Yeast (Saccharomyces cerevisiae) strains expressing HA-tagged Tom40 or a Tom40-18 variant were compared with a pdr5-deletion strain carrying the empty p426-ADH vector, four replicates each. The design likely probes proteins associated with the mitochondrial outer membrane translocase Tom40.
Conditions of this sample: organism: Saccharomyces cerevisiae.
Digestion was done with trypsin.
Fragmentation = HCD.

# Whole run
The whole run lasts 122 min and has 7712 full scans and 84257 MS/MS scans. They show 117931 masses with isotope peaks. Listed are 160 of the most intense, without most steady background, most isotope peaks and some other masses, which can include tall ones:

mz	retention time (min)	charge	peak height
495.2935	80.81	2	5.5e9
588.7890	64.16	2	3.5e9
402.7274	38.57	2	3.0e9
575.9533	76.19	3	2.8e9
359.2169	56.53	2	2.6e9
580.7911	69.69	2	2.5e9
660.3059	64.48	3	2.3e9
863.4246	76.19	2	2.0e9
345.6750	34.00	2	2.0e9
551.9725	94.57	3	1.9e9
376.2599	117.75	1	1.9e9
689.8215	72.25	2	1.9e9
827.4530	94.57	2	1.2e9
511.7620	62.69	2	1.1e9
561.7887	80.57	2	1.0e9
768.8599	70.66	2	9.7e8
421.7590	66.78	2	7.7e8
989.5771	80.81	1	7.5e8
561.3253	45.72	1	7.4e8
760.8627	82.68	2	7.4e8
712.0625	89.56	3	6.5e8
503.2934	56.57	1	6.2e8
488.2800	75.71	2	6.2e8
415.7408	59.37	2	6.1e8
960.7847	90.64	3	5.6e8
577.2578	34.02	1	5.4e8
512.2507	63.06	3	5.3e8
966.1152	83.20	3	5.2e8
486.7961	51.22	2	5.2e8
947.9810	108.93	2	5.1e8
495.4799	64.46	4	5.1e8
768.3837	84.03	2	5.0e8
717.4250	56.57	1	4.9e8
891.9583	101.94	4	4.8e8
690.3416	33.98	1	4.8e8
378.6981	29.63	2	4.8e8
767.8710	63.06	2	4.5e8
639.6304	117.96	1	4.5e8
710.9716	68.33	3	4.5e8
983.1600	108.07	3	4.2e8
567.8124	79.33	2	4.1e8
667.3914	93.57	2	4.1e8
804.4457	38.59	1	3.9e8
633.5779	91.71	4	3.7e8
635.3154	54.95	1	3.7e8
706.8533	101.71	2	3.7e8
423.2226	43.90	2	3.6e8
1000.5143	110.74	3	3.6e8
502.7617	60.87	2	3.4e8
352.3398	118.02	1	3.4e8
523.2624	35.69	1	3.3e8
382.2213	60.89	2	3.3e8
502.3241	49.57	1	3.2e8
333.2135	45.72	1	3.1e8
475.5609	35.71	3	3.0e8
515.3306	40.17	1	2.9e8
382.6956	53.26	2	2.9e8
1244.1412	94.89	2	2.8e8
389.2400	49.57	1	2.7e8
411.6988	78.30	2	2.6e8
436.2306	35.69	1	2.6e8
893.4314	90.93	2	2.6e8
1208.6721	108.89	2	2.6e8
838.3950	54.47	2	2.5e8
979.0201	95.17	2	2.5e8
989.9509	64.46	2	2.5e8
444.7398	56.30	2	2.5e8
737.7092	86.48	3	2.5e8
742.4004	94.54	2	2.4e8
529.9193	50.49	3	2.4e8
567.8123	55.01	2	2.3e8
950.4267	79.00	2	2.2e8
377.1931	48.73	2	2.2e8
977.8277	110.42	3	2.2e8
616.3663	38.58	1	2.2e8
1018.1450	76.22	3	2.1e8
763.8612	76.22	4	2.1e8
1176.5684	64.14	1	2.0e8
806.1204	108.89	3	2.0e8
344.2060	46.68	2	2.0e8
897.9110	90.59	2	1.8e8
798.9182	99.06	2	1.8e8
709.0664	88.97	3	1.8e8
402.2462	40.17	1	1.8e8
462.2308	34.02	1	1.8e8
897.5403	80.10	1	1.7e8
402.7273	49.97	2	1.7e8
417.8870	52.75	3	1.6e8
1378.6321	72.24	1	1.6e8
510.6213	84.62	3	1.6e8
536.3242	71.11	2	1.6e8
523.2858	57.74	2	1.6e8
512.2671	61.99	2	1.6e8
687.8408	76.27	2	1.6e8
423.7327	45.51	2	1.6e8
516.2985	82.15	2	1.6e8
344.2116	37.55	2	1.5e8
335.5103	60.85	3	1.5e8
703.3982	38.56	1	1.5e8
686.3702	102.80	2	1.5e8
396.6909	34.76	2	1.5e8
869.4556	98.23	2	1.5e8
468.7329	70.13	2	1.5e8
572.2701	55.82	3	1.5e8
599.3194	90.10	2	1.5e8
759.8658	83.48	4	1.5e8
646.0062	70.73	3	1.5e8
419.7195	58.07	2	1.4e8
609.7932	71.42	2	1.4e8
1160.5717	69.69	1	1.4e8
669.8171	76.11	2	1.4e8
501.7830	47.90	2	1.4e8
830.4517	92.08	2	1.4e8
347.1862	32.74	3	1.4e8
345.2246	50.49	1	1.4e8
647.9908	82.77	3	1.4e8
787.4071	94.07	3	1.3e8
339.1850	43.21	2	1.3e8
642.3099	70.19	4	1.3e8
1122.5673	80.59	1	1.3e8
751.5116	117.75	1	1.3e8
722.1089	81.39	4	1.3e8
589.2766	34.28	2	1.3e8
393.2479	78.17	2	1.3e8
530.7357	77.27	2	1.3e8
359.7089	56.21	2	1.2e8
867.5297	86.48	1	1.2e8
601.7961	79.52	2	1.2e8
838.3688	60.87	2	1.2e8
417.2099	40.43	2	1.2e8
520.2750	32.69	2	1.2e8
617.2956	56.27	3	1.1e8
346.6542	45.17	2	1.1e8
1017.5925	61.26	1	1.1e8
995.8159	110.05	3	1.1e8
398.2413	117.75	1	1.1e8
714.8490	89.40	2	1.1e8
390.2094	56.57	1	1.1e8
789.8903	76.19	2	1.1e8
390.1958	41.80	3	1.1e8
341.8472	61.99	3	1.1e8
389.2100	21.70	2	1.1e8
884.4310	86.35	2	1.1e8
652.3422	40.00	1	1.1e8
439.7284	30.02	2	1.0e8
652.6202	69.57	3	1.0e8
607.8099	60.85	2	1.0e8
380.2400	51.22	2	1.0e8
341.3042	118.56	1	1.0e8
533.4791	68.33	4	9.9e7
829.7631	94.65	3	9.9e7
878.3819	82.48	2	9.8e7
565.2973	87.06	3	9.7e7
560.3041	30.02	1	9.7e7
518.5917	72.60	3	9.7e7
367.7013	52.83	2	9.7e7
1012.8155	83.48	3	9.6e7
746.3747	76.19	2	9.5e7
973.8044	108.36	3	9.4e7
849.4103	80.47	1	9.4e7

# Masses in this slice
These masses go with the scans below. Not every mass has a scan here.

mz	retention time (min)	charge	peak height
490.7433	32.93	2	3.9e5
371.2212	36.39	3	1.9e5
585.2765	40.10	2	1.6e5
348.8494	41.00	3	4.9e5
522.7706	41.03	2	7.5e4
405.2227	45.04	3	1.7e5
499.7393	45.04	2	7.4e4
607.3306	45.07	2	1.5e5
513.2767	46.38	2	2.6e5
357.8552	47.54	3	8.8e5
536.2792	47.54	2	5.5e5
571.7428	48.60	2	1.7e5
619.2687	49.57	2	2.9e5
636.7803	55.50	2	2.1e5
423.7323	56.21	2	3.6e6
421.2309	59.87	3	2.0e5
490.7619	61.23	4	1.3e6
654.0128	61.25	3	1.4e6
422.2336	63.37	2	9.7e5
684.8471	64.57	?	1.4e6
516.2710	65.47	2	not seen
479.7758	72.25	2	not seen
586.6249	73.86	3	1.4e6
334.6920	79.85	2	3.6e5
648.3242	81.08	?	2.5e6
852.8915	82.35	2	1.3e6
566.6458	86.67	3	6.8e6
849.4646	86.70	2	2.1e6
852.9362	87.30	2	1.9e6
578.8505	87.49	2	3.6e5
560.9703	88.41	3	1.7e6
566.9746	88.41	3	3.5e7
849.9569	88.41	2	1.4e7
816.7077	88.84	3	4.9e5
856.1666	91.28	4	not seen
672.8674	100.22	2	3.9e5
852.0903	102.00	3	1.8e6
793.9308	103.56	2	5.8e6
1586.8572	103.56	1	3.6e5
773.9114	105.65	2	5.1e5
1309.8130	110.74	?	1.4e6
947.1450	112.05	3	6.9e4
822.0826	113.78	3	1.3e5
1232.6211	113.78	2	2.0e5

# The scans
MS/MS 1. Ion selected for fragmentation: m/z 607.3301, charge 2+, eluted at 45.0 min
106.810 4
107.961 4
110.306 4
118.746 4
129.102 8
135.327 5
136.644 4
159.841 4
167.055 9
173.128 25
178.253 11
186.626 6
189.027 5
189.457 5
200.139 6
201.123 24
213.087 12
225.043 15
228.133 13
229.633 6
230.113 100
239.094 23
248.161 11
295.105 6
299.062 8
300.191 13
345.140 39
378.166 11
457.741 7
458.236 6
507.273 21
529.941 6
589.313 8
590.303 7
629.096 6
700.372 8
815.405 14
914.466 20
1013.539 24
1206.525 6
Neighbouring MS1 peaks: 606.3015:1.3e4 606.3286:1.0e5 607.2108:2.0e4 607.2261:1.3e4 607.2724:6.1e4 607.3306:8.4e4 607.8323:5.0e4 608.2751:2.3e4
Leading candidate: TVVVDDQGKPR
Confidence in the match: probable, 90%
Runners-up: nothing close
Peak annotations:
173.128: a2
201.123: b2
300.191: b3
457.741: y8^2+
507.273: y9^2+
700.372: y6
815.405: y7
914.466: y8
1013.539: y9

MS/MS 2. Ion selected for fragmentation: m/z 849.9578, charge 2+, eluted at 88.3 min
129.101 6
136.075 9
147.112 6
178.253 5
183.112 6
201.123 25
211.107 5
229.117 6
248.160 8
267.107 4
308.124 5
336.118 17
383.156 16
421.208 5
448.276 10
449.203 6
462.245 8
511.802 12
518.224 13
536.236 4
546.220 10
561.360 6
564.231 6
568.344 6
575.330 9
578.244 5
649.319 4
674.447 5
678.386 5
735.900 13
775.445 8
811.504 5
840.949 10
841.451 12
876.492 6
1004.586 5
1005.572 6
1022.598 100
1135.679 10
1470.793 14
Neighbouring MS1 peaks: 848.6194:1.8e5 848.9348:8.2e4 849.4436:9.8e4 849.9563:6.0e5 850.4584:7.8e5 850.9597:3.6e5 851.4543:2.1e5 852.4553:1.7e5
Leading candidate: EVN(+0.98)GYIPNHLISLTK
Confidence in the match: confident, 99%
Runners-up: nothing close
Peak annotations:
129.101: y1-H2O
136.075: immonium Y
147.112: y1
201.123: a2
211.107: b2-H2O
229.117: b2
248.160: y2
336.118: internal N(+0.98)GY
383.156: b4-H2O
448.276: y4
449.203: internal N(+0.98)GYI
462.245: internal IPNH
511.802: y9^2+
536.236: a5
546.220: b5-H2O
561.360: y5
564.231: b5
568.344: y10^2+
575.330: internal PNHLI
674.447: y6
678.386: y12^2+
735.900: y13^2+
811.504: y7
840.949: precursor-H2O^2+
841.451: precursor-H2O^2+ isotope
1004.586: y9-H2O
1005.572: y9-NH3
1022.598: y9
1135.679: y10
1470.793: y13

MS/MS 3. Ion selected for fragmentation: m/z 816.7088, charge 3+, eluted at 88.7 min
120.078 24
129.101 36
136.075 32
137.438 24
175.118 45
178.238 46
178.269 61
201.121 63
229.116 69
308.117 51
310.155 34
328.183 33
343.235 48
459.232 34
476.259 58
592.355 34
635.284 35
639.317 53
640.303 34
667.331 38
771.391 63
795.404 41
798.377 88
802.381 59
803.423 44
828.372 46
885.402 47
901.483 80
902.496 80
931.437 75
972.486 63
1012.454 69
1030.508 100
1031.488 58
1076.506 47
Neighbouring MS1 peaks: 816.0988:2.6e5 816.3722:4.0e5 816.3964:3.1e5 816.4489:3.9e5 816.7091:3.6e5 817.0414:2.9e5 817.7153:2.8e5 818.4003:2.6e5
Leading candidate: YHGEVEIGC[+71.0371]DGSVVEYYPGFR selected as M+1
Confidence in the match: probable, 90%
Runners-up: nothing close
Peak annotations:
120.078: immonium F
136.075: immonium Y
175.118: y1
328.183: internal VVE
459.232: y4-NH3
476.259: y4
639.317: y5
802.381: y6
828.372: b7
885.402: b8
931.437: y7
1030.508: y8

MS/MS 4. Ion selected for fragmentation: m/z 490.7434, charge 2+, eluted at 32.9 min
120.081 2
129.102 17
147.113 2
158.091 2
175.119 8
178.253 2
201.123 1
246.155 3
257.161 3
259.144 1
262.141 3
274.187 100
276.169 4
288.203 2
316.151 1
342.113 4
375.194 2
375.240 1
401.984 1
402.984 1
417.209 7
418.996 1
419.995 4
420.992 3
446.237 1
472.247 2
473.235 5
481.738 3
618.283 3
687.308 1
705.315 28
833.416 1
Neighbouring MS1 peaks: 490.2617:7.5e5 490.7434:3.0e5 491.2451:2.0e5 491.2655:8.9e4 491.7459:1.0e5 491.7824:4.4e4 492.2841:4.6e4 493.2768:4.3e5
Leading candidate: FKSQDEAR
Confidence in the match: confident, 99%
Runners-up: nothing close
Peak annotations:
120.081: immonium F
158.091: y1-NH3
175.119: y1
246.155: y2
259.144: b2-NH3
276.169: b2
375.194: y3
417.209: y7^2+
481.738: precursor-H2O^2+
618.283: y5
687.308: y6-H2O
705.315: y6
833.416: y7

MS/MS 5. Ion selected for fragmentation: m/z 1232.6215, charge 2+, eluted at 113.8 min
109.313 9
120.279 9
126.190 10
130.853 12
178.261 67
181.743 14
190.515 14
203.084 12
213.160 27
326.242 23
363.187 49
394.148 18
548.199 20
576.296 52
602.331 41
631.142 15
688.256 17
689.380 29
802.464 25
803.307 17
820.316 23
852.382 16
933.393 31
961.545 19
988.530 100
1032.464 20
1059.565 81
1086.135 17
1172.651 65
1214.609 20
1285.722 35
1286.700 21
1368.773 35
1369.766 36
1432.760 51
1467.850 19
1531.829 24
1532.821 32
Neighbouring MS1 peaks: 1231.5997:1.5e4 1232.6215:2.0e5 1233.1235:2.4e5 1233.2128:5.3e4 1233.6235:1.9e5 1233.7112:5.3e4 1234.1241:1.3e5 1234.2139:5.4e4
Leading candidate: IDM(+15.99)GDGTNLVM(+15.99)ILAGELLNVSEK
Confidence in the match: confident, 99%
Runners-up: nothing close
Peak annotations:
213.160: internal LV
363.187: y3
548.199: b5
576.296: y5
688.256: b7-H2O
689.380: y6
802.464: y7
820.316: b8
933.393: b9
988.530: y9
1032.464: b10
1059.565: y10
1172.651: y11
1285.722: y12
1368.773: y13-CH4SO
1369.766: y13-CH4SO isotope
1432.760: y13
1531.829: y14
1532.821: y14 isotope

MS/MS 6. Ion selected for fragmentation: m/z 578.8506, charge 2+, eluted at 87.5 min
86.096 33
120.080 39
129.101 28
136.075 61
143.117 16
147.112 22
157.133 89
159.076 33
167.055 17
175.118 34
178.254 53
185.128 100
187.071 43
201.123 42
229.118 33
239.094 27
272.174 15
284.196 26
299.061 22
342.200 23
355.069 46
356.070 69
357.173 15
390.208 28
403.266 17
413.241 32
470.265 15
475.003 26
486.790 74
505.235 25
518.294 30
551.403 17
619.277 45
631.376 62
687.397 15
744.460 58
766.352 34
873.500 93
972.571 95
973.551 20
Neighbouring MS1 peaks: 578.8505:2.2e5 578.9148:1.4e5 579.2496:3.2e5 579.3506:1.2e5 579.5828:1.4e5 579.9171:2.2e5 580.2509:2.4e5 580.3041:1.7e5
Leading candidate: LAIDLLKENK
Confidence in the match: confident, 99%
Runners-up: nothing close
Peak annotations:
86.096: immonium L/I
129.101: y1-H2O
147.112: y1
157.133: a2
185.128: b2
342.200: internal IDL
413.241: b4
486.790: y8^2+
518.294: y4
631.376: y5
744.460: y6
972.571: y8

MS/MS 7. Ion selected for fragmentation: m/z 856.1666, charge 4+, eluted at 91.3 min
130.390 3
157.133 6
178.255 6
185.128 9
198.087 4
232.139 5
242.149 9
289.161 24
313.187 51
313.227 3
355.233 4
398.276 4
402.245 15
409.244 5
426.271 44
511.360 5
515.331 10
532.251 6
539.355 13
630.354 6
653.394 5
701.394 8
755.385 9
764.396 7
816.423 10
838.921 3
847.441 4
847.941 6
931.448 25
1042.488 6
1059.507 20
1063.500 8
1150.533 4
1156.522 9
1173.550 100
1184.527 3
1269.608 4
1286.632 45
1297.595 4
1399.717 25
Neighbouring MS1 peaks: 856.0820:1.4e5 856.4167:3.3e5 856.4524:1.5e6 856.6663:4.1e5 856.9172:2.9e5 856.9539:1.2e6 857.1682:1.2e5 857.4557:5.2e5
Leading candidate: no reliable match

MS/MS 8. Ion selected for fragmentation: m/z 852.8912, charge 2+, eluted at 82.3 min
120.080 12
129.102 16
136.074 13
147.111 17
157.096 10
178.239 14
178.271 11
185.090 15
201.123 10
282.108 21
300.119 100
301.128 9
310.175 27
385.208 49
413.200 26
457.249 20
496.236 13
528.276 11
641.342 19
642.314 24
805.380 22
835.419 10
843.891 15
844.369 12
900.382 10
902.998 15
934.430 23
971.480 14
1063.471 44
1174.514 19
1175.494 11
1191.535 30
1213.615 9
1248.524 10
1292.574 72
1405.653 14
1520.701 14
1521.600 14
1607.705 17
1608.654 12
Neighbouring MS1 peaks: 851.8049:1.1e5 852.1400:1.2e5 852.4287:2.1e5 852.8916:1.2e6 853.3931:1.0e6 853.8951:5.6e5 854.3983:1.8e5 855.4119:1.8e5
Leading candidate: PSDITQEEYNAFYK
Confidence in the match: confident, 99%
Runners-up: nothing close
Peak annotations:
120.080: immonium F
129.102: y1-H2O
136.074: immonium Y
147.111: y1
157.096: a2
185.090: b2
282.108: b3-H2O
300.119: b3
310.175: y2
385.208: a4
413.200: b4
457.249: y3
496.236: b5-H2O
528.276: y4
642.314: b6
805.380: y6
843.891: precursor-H2O^2+
844.369: precursor-NH3^2+
900.382: b8
934.430: y7
1063.471: b9
1174.514: y9-NH3
1191.535: y9
1248.524: b11
1292.574: y10
1405.653: y11
1520.701: y12
1607.705: y13

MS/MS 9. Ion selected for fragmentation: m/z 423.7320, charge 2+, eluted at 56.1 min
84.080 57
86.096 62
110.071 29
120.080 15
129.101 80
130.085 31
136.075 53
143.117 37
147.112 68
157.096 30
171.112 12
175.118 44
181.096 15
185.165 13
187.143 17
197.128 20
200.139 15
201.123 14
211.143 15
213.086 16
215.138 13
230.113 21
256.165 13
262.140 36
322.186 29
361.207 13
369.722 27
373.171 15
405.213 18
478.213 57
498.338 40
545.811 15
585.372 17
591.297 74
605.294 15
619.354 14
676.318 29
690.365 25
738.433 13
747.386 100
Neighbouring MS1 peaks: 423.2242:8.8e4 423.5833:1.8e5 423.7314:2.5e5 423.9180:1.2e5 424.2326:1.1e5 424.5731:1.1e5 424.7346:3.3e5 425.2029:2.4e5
Leading candidate: VGVLSEDK
Confidence in the match: confident, 99%
Runners-up: nothing close
Peak annotations:
84.080: immonium K-NH3
86.096: immonium L/I
129.101: a2
130.085: y1-NH3
147.112: y1
157.096: b2
201.123: internal LS
256.165: b3
262.140: y2
373.171: y3-H2O
478.213: y4
591.297: y5
690.365: y6
747.386: y7

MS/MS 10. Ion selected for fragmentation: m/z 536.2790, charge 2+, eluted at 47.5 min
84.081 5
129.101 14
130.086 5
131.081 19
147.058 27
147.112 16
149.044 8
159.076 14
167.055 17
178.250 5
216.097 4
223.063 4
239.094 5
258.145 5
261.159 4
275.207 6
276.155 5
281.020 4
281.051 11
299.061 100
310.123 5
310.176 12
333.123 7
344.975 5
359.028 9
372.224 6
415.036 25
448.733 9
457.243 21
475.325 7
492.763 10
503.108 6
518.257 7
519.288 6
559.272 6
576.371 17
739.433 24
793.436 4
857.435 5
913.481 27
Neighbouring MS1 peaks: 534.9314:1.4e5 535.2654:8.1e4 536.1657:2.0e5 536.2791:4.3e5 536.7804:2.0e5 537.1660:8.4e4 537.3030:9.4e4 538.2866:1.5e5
Leading candidate: SAC[+71.0371]YTSLKK
Confidence in the match: probable, 90%
Runners-up: nothing close
Peak annotations:
84.081: immonium K-NH3
129.101: y1-H2O
130.086: y1-NH3
131.081: a2
147.112: y1
159.076: b2
275.207: y2
333.123: b3
448.733: y7-NH3^2+
457.243: y7^2+
475.325: y4
492.763: y8^2+
576.371: y5
739.433: y6
913.481: y7

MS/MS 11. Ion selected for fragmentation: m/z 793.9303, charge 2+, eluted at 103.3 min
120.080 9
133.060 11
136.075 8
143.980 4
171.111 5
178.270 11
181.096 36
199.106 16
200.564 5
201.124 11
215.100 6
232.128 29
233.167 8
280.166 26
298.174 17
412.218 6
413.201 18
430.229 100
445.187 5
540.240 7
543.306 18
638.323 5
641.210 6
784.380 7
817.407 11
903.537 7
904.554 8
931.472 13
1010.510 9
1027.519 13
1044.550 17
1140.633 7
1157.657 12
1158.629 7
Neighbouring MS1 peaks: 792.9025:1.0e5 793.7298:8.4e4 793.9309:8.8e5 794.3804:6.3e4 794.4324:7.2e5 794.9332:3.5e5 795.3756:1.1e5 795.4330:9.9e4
Leading candidate: FLQNSNLGGIIPTVN
Confidence in the match: probable, 90%
Runners-up: nothing close
Peak annotations:
120.080: immonium F
133.060: y1
171.111: internal LG
181.096: internal PT-H2O
199.106: internal PT
201.124: internal TV
215.100: y2-NH3
232.128: y2
233.167: a2
280.166: internal PTV-H2O
298.174: internal PTV
412.218: y4-H2O
413.201: y4-NH3
430.229: y4
543.306: y5
817.407: b7
931.472: b9
1027.519: b10-NH3
1044.550: b10

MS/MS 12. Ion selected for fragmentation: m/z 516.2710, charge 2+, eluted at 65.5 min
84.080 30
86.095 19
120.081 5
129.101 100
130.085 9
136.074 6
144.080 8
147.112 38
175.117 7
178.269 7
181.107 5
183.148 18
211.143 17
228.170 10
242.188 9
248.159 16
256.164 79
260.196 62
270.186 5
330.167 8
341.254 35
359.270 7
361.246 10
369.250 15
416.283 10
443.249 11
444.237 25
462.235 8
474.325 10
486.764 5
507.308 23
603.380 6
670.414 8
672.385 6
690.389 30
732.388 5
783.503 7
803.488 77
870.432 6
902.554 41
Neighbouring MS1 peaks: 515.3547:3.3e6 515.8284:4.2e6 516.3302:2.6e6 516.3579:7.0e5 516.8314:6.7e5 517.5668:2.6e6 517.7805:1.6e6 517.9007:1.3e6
Leading candidate: unknown

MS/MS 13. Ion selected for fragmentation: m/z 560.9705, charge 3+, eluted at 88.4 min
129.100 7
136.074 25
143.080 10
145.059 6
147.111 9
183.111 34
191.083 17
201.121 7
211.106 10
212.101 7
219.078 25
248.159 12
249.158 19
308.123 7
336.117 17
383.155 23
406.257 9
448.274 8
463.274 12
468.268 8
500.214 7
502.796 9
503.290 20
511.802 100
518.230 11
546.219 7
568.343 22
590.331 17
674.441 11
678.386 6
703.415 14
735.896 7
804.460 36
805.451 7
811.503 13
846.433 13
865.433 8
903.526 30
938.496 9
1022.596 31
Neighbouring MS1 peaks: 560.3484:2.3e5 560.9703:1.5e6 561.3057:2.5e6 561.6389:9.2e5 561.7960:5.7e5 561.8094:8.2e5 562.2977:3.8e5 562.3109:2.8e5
Compared with scan 2, the neutral mass is about 18.01 Da lighter. The peaks in common include that scan's y2, y4, y6, y7, y9, y9^2+, y10^2+ and y12^2+. Moved by the same mass: that scan's b5 to 546.219.
Leading candidate: EVN(-17.03)GYIPNHLISLTK
Confidence in the match: likely, 75%
Runners-up: none of these (unlikely, 25%)
Peak annotations:
129.100: y1-H2O
136.074: immonium Y
147.111: y1
201.121: a2
211.106: b2-H2O
212.101: internal PN
248.159: y2
308.123: b3-H2O
383.155: b4
406.257: y7^2+
448.274: y4
463.274: y8^2+
502.796: y9-H2O^2+
503.290: y9-NH3^2+
511.802: y9^2+
546.219: b5
568.343: y10^2+
674.441: y6
678.386: y12^2+
811.503: y7
1022.596: y9

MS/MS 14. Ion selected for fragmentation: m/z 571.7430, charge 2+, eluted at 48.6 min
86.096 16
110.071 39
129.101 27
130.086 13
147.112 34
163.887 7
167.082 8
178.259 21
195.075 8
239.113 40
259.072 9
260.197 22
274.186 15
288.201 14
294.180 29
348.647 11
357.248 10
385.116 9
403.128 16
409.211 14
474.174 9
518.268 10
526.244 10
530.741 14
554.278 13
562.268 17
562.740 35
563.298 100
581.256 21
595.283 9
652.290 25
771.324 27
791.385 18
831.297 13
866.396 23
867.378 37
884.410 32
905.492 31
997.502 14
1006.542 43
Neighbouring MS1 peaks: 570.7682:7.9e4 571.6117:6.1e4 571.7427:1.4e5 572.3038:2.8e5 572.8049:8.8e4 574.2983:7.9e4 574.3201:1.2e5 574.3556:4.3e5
Leading candidate: QM(+15.99)SGAAGDDFK
Confidence in the match: confident, 99%
Runners-up: nothing close
Peak annotations:
129.101: y1-H2O
130.086: y1-NH3
147.112: y1
259.072: b2-NH3
294.180: y2
403.128: b4-NH3
409.211: y3
562.740: precursor-H2O^2+
581.256: y5
652.290: y6
831.297: b9-H2O
867.378: y9
Probably co-isolated: HTESTASGIIK/2 at m/z 572.30, with b2 239.113, y2 260.197, b8 771.324, b9 884.410, y9 905.492, y10 1006.542

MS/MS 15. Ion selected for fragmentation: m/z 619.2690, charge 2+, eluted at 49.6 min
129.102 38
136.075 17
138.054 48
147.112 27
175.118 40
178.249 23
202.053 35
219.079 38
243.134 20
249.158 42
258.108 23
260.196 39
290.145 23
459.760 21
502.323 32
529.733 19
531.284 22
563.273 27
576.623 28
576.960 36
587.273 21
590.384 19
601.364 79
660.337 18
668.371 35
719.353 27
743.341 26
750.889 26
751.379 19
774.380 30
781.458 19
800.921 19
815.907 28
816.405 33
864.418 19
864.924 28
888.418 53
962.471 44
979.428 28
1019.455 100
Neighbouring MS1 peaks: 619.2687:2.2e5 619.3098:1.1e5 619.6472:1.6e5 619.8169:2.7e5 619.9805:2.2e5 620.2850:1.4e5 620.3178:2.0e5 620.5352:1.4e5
Leading candidate: AM(+15.99)MNNEQIDR
Confidence in the match: confident, 99%
Runners-up: nothing close
Peak annotations:
175.118: y1
219.079: b2
290.145: y2
531.284: y4
660.337: y5
774.380: y6
888.418: y7
1019.455: y8

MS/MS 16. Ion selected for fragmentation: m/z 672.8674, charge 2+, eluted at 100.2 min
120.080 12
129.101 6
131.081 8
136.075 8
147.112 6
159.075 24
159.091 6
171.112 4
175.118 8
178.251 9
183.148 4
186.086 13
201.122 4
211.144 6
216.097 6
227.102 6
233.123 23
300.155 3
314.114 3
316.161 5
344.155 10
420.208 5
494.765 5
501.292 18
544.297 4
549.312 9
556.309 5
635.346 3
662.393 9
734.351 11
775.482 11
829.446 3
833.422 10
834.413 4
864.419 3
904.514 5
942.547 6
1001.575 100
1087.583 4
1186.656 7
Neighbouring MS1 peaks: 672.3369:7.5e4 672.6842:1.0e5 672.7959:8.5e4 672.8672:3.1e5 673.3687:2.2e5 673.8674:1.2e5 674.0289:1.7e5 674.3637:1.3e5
Leading candidate: SAGQPELLNFIR
Confidence in the match: confident, 99%
Runners-up: nothing close
Peak annotations:
120.080: immonium F
131.081: a2
159.075: b2
175.118: y1
186.086: internal GQ
216.097: b3
227.102: internal PE
316.161: a4
344.155: b4
501.292: y8^2+
549.312: y4
556.309: y9-H2O^2+
662.393: y5
775.482: y6
904.514: y7
1001.575: y8
1186.656: y10

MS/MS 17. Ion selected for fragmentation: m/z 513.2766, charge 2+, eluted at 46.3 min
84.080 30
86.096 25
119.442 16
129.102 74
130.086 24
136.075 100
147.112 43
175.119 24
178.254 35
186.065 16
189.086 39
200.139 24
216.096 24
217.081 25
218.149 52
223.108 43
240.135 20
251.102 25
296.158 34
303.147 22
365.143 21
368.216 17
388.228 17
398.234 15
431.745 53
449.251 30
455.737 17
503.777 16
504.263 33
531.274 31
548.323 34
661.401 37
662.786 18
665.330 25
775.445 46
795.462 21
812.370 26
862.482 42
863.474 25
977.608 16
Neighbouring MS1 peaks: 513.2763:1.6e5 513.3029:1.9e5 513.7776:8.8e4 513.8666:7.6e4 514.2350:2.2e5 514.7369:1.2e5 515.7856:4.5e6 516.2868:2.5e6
Leading candidate: YSNLVC[+71.0371]KK
Confidence in the match: probable, 90%
Runners-up: nothing close
Peak annotations:
84.080: immonium K-NH3
86.096: immonium L/I
129.102: y1-H2O
130.086: y1-NH3
136.075: immonium Y
147.112: y1
223.108: a2
251.102: b2
303.147: internal C[+71.0371]K
365.143: b3
388.228: y6^2+
431.745: y7^2+
449.251: y3
504.263: precursor-H2O^2+
548.323: y4
661.401: y5
775.445: y6
862.482: y7

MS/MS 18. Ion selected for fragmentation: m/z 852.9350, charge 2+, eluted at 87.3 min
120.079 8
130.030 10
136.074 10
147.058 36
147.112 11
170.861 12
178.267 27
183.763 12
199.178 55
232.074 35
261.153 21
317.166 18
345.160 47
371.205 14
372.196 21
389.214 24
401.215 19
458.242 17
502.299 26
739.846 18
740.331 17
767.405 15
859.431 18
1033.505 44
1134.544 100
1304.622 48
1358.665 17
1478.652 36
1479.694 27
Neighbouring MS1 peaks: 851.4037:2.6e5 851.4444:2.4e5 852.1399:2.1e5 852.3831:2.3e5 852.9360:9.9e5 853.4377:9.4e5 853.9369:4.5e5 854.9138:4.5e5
Leading candidate: LIC[+71.0371]GITC[+71.0371]DELLQNK
Confidence in the match: probable, 90%
Runners-up: nothing close
Peak annotations:
147.112: y1
199.178: a2
232.074: internal C[+71.0371]G
261.153: y2
345.160: internal IC[+71.0371]G
371.205: y3-H2O
389.214: y3
401.215: b3
458.242: b4
502.299: y4
739.846: y12^2+
1033.505: y8
1134.544: y9

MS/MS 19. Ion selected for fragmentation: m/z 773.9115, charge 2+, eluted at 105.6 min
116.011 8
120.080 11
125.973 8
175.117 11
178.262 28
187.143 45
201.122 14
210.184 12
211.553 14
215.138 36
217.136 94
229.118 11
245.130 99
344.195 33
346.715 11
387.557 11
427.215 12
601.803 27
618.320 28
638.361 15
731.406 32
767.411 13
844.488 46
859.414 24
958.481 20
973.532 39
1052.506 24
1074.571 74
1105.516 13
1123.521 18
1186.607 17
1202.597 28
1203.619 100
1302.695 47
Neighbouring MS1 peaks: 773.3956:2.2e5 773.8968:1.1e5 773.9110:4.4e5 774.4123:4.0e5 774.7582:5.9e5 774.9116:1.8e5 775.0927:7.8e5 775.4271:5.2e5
Leading candidate: MLVETELLNELSR
Confidence in the match: confident, 99%
Runners-up: nothing close
Peak annotations:
175.117: y1
201.122: internal LS
217.136: a2
229.118: internal VE
245.130: b2
344.195: b3
618.320: y5
731.406: y6
844.488: y7
973.532: y8
1074.571: y9
1186.607: y10-NH3
1203.619: y10
1302.695: y11

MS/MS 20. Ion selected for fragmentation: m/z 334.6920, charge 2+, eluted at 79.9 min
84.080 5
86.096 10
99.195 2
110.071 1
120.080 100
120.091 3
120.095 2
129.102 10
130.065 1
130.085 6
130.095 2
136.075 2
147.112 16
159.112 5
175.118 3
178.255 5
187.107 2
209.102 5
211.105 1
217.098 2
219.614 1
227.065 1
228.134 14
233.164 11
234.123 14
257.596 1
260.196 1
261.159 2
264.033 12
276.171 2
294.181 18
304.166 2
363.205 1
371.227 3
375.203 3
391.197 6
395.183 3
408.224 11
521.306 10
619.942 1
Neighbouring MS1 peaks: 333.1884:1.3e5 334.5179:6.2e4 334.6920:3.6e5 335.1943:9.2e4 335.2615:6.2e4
Leading candidate: none found

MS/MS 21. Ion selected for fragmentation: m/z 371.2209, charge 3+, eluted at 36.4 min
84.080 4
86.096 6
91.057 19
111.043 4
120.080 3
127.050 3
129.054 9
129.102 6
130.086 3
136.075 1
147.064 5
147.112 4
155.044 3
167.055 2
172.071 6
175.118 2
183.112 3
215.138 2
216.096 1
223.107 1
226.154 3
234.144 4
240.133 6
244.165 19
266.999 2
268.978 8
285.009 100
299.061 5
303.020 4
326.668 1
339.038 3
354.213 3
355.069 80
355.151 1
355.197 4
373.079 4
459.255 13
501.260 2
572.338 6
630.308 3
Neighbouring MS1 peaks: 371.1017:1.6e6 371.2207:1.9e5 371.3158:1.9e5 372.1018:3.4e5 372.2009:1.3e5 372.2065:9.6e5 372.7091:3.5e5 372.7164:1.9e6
Leading candidate: KKHEELLSK
Confidence in the match: probable, 90%
Runners-up: nothing close
Peak annotations:
84.080: immonium K-NH3
86.096: immonium L/I
129.102: b2^2+
130.086: y1-NH3
147.112: y1
234.144: y2
326.668: b5^2+
572.338: y5-NH3

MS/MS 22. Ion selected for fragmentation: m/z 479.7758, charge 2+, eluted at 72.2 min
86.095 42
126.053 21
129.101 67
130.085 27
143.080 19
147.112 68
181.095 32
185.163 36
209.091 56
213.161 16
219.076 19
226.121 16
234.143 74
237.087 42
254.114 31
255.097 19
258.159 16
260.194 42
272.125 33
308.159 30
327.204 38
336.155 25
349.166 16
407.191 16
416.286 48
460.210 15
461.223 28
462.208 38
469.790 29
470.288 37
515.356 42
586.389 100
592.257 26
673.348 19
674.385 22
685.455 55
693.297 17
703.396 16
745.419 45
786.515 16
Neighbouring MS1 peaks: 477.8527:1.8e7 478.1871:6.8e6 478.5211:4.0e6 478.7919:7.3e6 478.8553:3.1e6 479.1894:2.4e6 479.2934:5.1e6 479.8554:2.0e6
Leading candidate: unknown

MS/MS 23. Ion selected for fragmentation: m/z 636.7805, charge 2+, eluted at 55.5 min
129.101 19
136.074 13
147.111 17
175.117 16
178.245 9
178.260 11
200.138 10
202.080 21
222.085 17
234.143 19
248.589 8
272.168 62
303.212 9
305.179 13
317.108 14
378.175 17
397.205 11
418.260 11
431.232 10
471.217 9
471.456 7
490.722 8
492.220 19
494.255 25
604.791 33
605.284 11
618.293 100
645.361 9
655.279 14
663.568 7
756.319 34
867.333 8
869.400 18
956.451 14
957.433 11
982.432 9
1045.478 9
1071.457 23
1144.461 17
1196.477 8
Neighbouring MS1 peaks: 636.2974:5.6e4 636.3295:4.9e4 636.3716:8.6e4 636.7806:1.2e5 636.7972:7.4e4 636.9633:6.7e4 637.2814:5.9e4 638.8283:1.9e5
Leading candidate: SNDSLTYNC[+71.0371]GK
Confidence in the match: probable, 90%
Runners-up: nothing close
Peak annotations:
129.101: y1-H2O
136.074: immonium Y
147.111: y1
202.080: b2
317.108: b3
378.175: y3
492.220: y4
655.279: y5
756.319: y6
869.400: y7
956.451: y8
1071.457: y9

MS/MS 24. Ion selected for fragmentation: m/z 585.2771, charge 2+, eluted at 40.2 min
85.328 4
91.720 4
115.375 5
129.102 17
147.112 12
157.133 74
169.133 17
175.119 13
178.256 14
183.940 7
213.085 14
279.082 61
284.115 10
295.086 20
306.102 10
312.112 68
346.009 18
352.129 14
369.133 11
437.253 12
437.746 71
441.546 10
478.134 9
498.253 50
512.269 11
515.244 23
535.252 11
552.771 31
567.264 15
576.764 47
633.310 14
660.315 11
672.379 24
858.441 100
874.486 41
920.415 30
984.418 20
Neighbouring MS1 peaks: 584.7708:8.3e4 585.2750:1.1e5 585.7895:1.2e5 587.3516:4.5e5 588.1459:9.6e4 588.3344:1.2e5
Leading candidate: C[+71.0371]HGEGVQVNR
Confidence in the match: probable, 85%
Runners-up: none of these (unlikely, 15%)
Peak annotations:
175.119: y1
284.115: a2
312.112: b2
369.133: b3
498.253: y9^2+
576.764: precursor-NH3^2+
672.379: y6
858.441: y8

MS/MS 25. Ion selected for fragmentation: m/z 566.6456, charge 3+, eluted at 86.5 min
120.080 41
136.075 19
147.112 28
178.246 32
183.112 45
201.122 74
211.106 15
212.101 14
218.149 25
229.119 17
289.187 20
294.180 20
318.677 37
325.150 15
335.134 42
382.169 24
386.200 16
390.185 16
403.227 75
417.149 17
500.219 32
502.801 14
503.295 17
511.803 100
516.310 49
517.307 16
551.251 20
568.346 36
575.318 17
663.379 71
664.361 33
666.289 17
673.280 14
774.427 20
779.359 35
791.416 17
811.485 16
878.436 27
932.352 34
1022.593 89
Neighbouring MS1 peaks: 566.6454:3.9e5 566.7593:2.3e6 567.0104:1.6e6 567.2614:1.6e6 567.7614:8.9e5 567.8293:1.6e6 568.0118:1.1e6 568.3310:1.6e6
Compared with scan 2, the neutral mass is about 0.99 Da lighter. The peaks in common include that scan's b2, y1, y9, y9^2+ and y10^2+.
Leading candidate: EVNGYIPNHLISLTK
Confidence in the match: probable, 90%
Runners-up: nothing close
Peak annotations:
136.075: immonium Y
147.112: y1
201.122: a2
211.106: b2-H2O
229.119: b2
325.150: b3-H2O
335.134: internal NGY
382.169: b4-H2O
502.801: y9-H2O^2+
503.295: y9-NH3^2+
511.803: y9^2+
568.346: y10^2+
1022.593: y9

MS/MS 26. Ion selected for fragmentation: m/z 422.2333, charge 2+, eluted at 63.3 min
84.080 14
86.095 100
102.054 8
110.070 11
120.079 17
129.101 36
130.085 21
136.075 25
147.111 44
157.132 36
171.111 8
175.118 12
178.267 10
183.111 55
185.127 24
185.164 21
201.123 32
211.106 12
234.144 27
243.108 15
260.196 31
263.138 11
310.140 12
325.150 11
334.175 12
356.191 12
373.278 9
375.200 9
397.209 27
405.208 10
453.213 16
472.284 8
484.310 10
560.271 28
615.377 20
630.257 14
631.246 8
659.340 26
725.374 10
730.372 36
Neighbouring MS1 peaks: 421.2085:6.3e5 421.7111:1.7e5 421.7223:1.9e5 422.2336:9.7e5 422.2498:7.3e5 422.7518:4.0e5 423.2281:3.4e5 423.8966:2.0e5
Leading candidate: LAVYYSK
Confidence in the match: confident, 99%
Runners-up: nothing close
Peak annotations:
84.080: immonium K-NH3
86.095: immonium L/I
129.101: y1-H2O
130.085: y1-NH3
136.075: immonium Y
147.111: y1
157.132: a2
171.111: internal AV
185.127: b2
234.144: y2
263.138: internal VY
334.175: internal AVY
397.209: y3
560.271: y4
659.340: y5
730.372: y6

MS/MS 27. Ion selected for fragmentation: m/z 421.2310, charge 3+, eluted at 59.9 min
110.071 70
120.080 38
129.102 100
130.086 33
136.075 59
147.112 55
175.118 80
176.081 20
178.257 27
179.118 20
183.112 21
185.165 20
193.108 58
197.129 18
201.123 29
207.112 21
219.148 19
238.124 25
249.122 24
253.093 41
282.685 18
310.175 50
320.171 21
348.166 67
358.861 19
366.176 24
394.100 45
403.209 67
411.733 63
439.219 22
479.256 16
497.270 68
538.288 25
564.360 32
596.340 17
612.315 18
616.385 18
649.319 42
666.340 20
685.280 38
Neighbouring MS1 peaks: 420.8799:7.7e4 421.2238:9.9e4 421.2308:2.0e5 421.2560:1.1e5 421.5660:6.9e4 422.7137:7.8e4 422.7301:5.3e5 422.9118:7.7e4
Leading candidate: DGKPVVQVEYK
Confidence in the match: confident, 99%
Runners-up: nothing close
Peak annotations:
129.102: y1-H2O
130.086: y1-NH3
136.075: immonium Y
147.112: y1
310.175: y2
439.219: y3
479.256: b5-H2O
497.270: b5
538.288: y4
596.340: b6
649.319: y5-NH3
666.340: y5

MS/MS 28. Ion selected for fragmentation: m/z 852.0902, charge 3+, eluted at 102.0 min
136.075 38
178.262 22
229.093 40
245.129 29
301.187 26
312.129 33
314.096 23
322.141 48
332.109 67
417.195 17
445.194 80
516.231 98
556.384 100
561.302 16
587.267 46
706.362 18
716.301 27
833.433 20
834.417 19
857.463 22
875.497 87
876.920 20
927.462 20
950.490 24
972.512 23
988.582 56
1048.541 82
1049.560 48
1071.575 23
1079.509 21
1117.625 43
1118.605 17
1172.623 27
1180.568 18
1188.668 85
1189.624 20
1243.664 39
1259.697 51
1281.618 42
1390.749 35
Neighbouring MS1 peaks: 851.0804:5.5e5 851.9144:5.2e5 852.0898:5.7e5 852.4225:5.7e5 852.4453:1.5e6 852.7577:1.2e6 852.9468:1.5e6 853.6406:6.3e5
Leading candidate: NNTEPFVSFQFATVDELTNKPR
Confidence in the match: probable, 90%
Runners-up: nothing close
Peak annotations:
229.093: b2
312.129: b3-H2O
445.194: internal TVDE
833.433: y14^2+
972.512: y8
1048.541: y18^2+
1071.575: y9
1172.623: y10
1243.664: y11
1390.749: y12

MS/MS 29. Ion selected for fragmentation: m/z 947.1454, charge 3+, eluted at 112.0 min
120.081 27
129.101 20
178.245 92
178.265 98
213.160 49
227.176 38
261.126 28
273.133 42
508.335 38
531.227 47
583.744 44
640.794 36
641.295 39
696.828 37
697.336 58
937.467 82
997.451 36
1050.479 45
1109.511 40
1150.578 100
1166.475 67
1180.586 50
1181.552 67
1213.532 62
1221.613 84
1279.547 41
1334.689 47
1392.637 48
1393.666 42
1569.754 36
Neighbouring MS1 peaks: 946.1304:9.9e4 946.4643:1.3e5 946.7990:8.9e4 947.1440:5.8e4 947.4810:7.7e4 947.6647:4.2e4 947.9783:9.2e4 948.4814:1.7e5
Leading candidate: M[+15.9949]ITGTSQADC[+71.0371]AILIIAGGVGEFEAGISK
Confidence in the match: probable, 90%
Runners-up: nothing close
Peak annotations:
120.081: immonium F
129.101: y1-H2O
261.126: b2
937.467: y9
1150.578: y12
1166.475: b11
1221.613: y13
1279.547: b12
1334.689: y14
1392.637: b13

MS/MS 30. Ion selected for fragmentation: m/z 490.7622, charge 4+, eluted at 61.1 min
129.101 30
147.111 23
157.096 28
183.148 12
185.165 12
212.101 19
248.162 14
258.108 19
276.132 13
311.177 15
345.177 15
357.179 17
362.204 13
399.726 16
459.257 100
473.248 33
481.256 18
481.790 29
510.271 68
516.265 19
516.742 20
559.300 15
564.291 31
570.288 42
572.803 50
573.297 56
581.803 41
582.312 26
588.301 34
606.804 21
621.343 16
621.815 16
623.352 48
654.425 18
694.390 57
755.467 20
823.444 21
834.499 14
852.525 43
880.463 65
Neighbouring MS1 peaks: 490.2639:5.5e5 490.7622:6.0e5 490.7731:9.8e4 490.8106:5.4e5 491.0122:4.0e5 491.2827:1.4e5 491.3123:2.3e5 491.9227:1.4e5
Leading candidate: QHGSNKPNVLSPIEPNTK
Confidence in the match: probable, 90%
Runners-up: nothing close
Peak annotations:
147.111: y1
248.162: y2
345.177: y3-NH3
362.204: y3
399.726: y7^2+
459.257: y4
570.288: y5-H2O
572.803: b11-H2O^2+
573.297: b11-NH3^2+
581.803: b11^2+
588.301: y5
621.815: b12-NH3^2+

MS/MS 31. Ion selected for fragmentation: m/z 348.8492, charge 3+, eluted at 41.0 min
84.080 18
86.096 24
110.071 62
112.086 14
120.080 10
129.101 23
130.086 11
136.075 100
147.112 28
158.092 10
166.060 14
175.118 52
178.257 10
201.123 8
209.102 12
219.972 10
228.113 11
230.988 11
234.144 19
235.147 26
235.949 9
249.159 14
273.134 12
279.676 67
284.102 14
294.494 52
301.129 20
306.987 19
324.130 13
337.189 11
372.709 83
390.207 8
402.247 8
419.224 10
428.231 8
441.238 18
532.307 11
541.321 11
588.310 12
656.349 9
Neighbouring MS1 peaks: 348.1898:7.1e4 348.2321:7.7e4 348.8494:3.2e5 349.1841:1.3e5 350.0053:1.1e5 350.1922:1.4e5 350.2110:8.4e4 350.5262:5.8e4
Leading candidate: YHADLNRR
Confidence in the match: confident, 99%
Runners-up: nothing close
Peak annotations:
86.096: immonium L/I
110.071: immonium H
112.086: immonium R-NH3
136.075: immonium Y
158.092: y1-NH3
175.118: y1
209.102: internal HA
273.134: a2
279.676: y4^2+
294.494: y7^3+
301.129: b2
324.130: internal HAD
337.189: y5^2+
372.709: y6^2+
428.231: y3-NH3
441.238: y7^2+
541.321: y4-NH3
656.349: y5-NH3

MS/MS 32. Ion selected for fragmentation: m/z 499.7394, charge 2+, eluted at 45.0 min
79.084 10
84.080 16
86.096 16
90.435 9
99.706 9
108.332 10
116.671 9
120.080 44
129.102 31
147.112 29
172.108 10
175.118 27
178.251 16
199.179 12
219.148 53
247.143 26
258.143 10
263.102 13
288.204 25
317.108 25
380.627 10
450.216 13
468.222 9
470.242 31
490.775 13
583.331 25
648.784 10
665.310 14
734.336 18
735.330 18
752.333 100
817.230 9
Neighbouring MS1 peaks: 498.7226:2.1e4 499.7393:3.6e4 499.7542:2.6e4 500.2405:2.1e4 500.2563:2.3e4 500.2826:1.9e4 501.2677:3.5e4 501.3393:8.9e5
Leading candidate: FVSSQTC[+71.0371]R
Confidence in the match: likely, 65%
Runners-up: none of these (unlikely, 35%)
Peak annotations:
120.080: immonium F
175.118: y1
219.148: a2
247.143: b2
450.216: y3
665.310: y5
752.333: y6

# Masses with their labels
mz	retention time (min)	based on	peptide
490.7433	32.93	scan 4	FKSQDEAR
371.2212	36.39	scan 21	KKHEELLSK
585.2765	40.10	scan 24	C[+71.0371]HGEGVQVNR
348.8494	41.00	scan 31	YHADLNRR
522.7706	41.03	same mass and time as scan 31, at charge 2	YHADLNRR
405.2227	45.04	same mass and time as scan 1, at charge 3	TVVVDDQGKPR
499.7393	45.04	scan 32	FVSSQTC[+71.0371]R (uncertain)
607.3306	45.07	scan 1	TVVVDDQGKPR
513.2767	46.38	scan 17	YSNLVC[+71.0371]KK
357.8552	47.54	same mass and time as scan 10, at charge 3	SAC[+71.0371]YTSLKK
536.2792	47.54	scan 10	SAC[+71.0371]YTSLKK
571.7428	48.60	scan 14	QM(+15.99)SGAAGDDFK
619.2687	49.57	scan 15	AM(+15.99)MNNEQIDR
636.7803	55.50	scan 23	SNDSLTYNC[+71.0371]GK
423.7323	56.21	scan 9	VGVLSEDK
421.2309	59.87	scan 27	DGKPVVQVEYK
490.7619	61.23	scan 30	QHGSNKPNVLSPIEPNTK
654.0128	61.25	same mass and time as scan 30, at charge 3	QHGSNKPNVLSPIEPNTK
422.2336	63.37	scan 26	LAVYYSK
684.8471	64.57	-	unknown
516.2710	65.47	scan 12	unknown
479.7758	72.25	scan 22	unknown
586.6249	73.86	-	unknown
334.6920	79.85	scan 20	unknown
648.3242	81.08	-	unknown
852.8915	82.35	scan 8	PSDITQEEYNAFYK
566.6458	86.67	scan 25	EVNGYIPNHLISLTK
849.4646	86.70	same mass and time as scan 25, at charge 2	EVNGYIPNHLISLTK
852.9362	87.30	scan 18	LIC[+71.0371]GITC[+71.0371]DELLQNK
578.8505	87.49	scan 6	LAIDLLKENK
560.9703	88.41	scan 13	EVN(-17.03)GYIPNHLISLTK (uncertain)
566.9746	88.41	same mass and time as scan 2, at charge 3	EVN(+0.98)GYIPNHLISLTK
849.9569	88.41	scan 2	EVN(+0.98)GYIPNHLISLTK
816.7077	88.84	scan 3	YHGEVEIGC[+71.0371]DGSVVEYYPGFR selected as M+1
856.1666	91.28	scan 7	unknown
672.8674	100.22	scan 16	SAGQPELLNFIR
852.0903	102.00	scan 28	NNTEPFVSFQFATVDELTNKPR
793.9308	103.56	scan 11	FLQNSNLGGIIPTVN
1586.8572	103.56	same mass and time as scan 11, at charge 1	FLQNSNLGGIIPTVN
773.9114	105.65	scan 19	MLVETELLNELSR
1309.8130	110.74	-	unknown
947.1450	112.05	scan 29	M[+15.9949]ITGTSQADC[+71.0371]AILIIAGGVGEFEAGISK
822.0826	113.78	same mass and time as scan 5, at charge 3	IDM(+15.99)GDGTNLVM(+15.99)ILAGELLNVSEK
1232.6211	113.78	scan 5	IDM(+15.99)GDGTNLVM(+15.99)ILAGELLNVSEK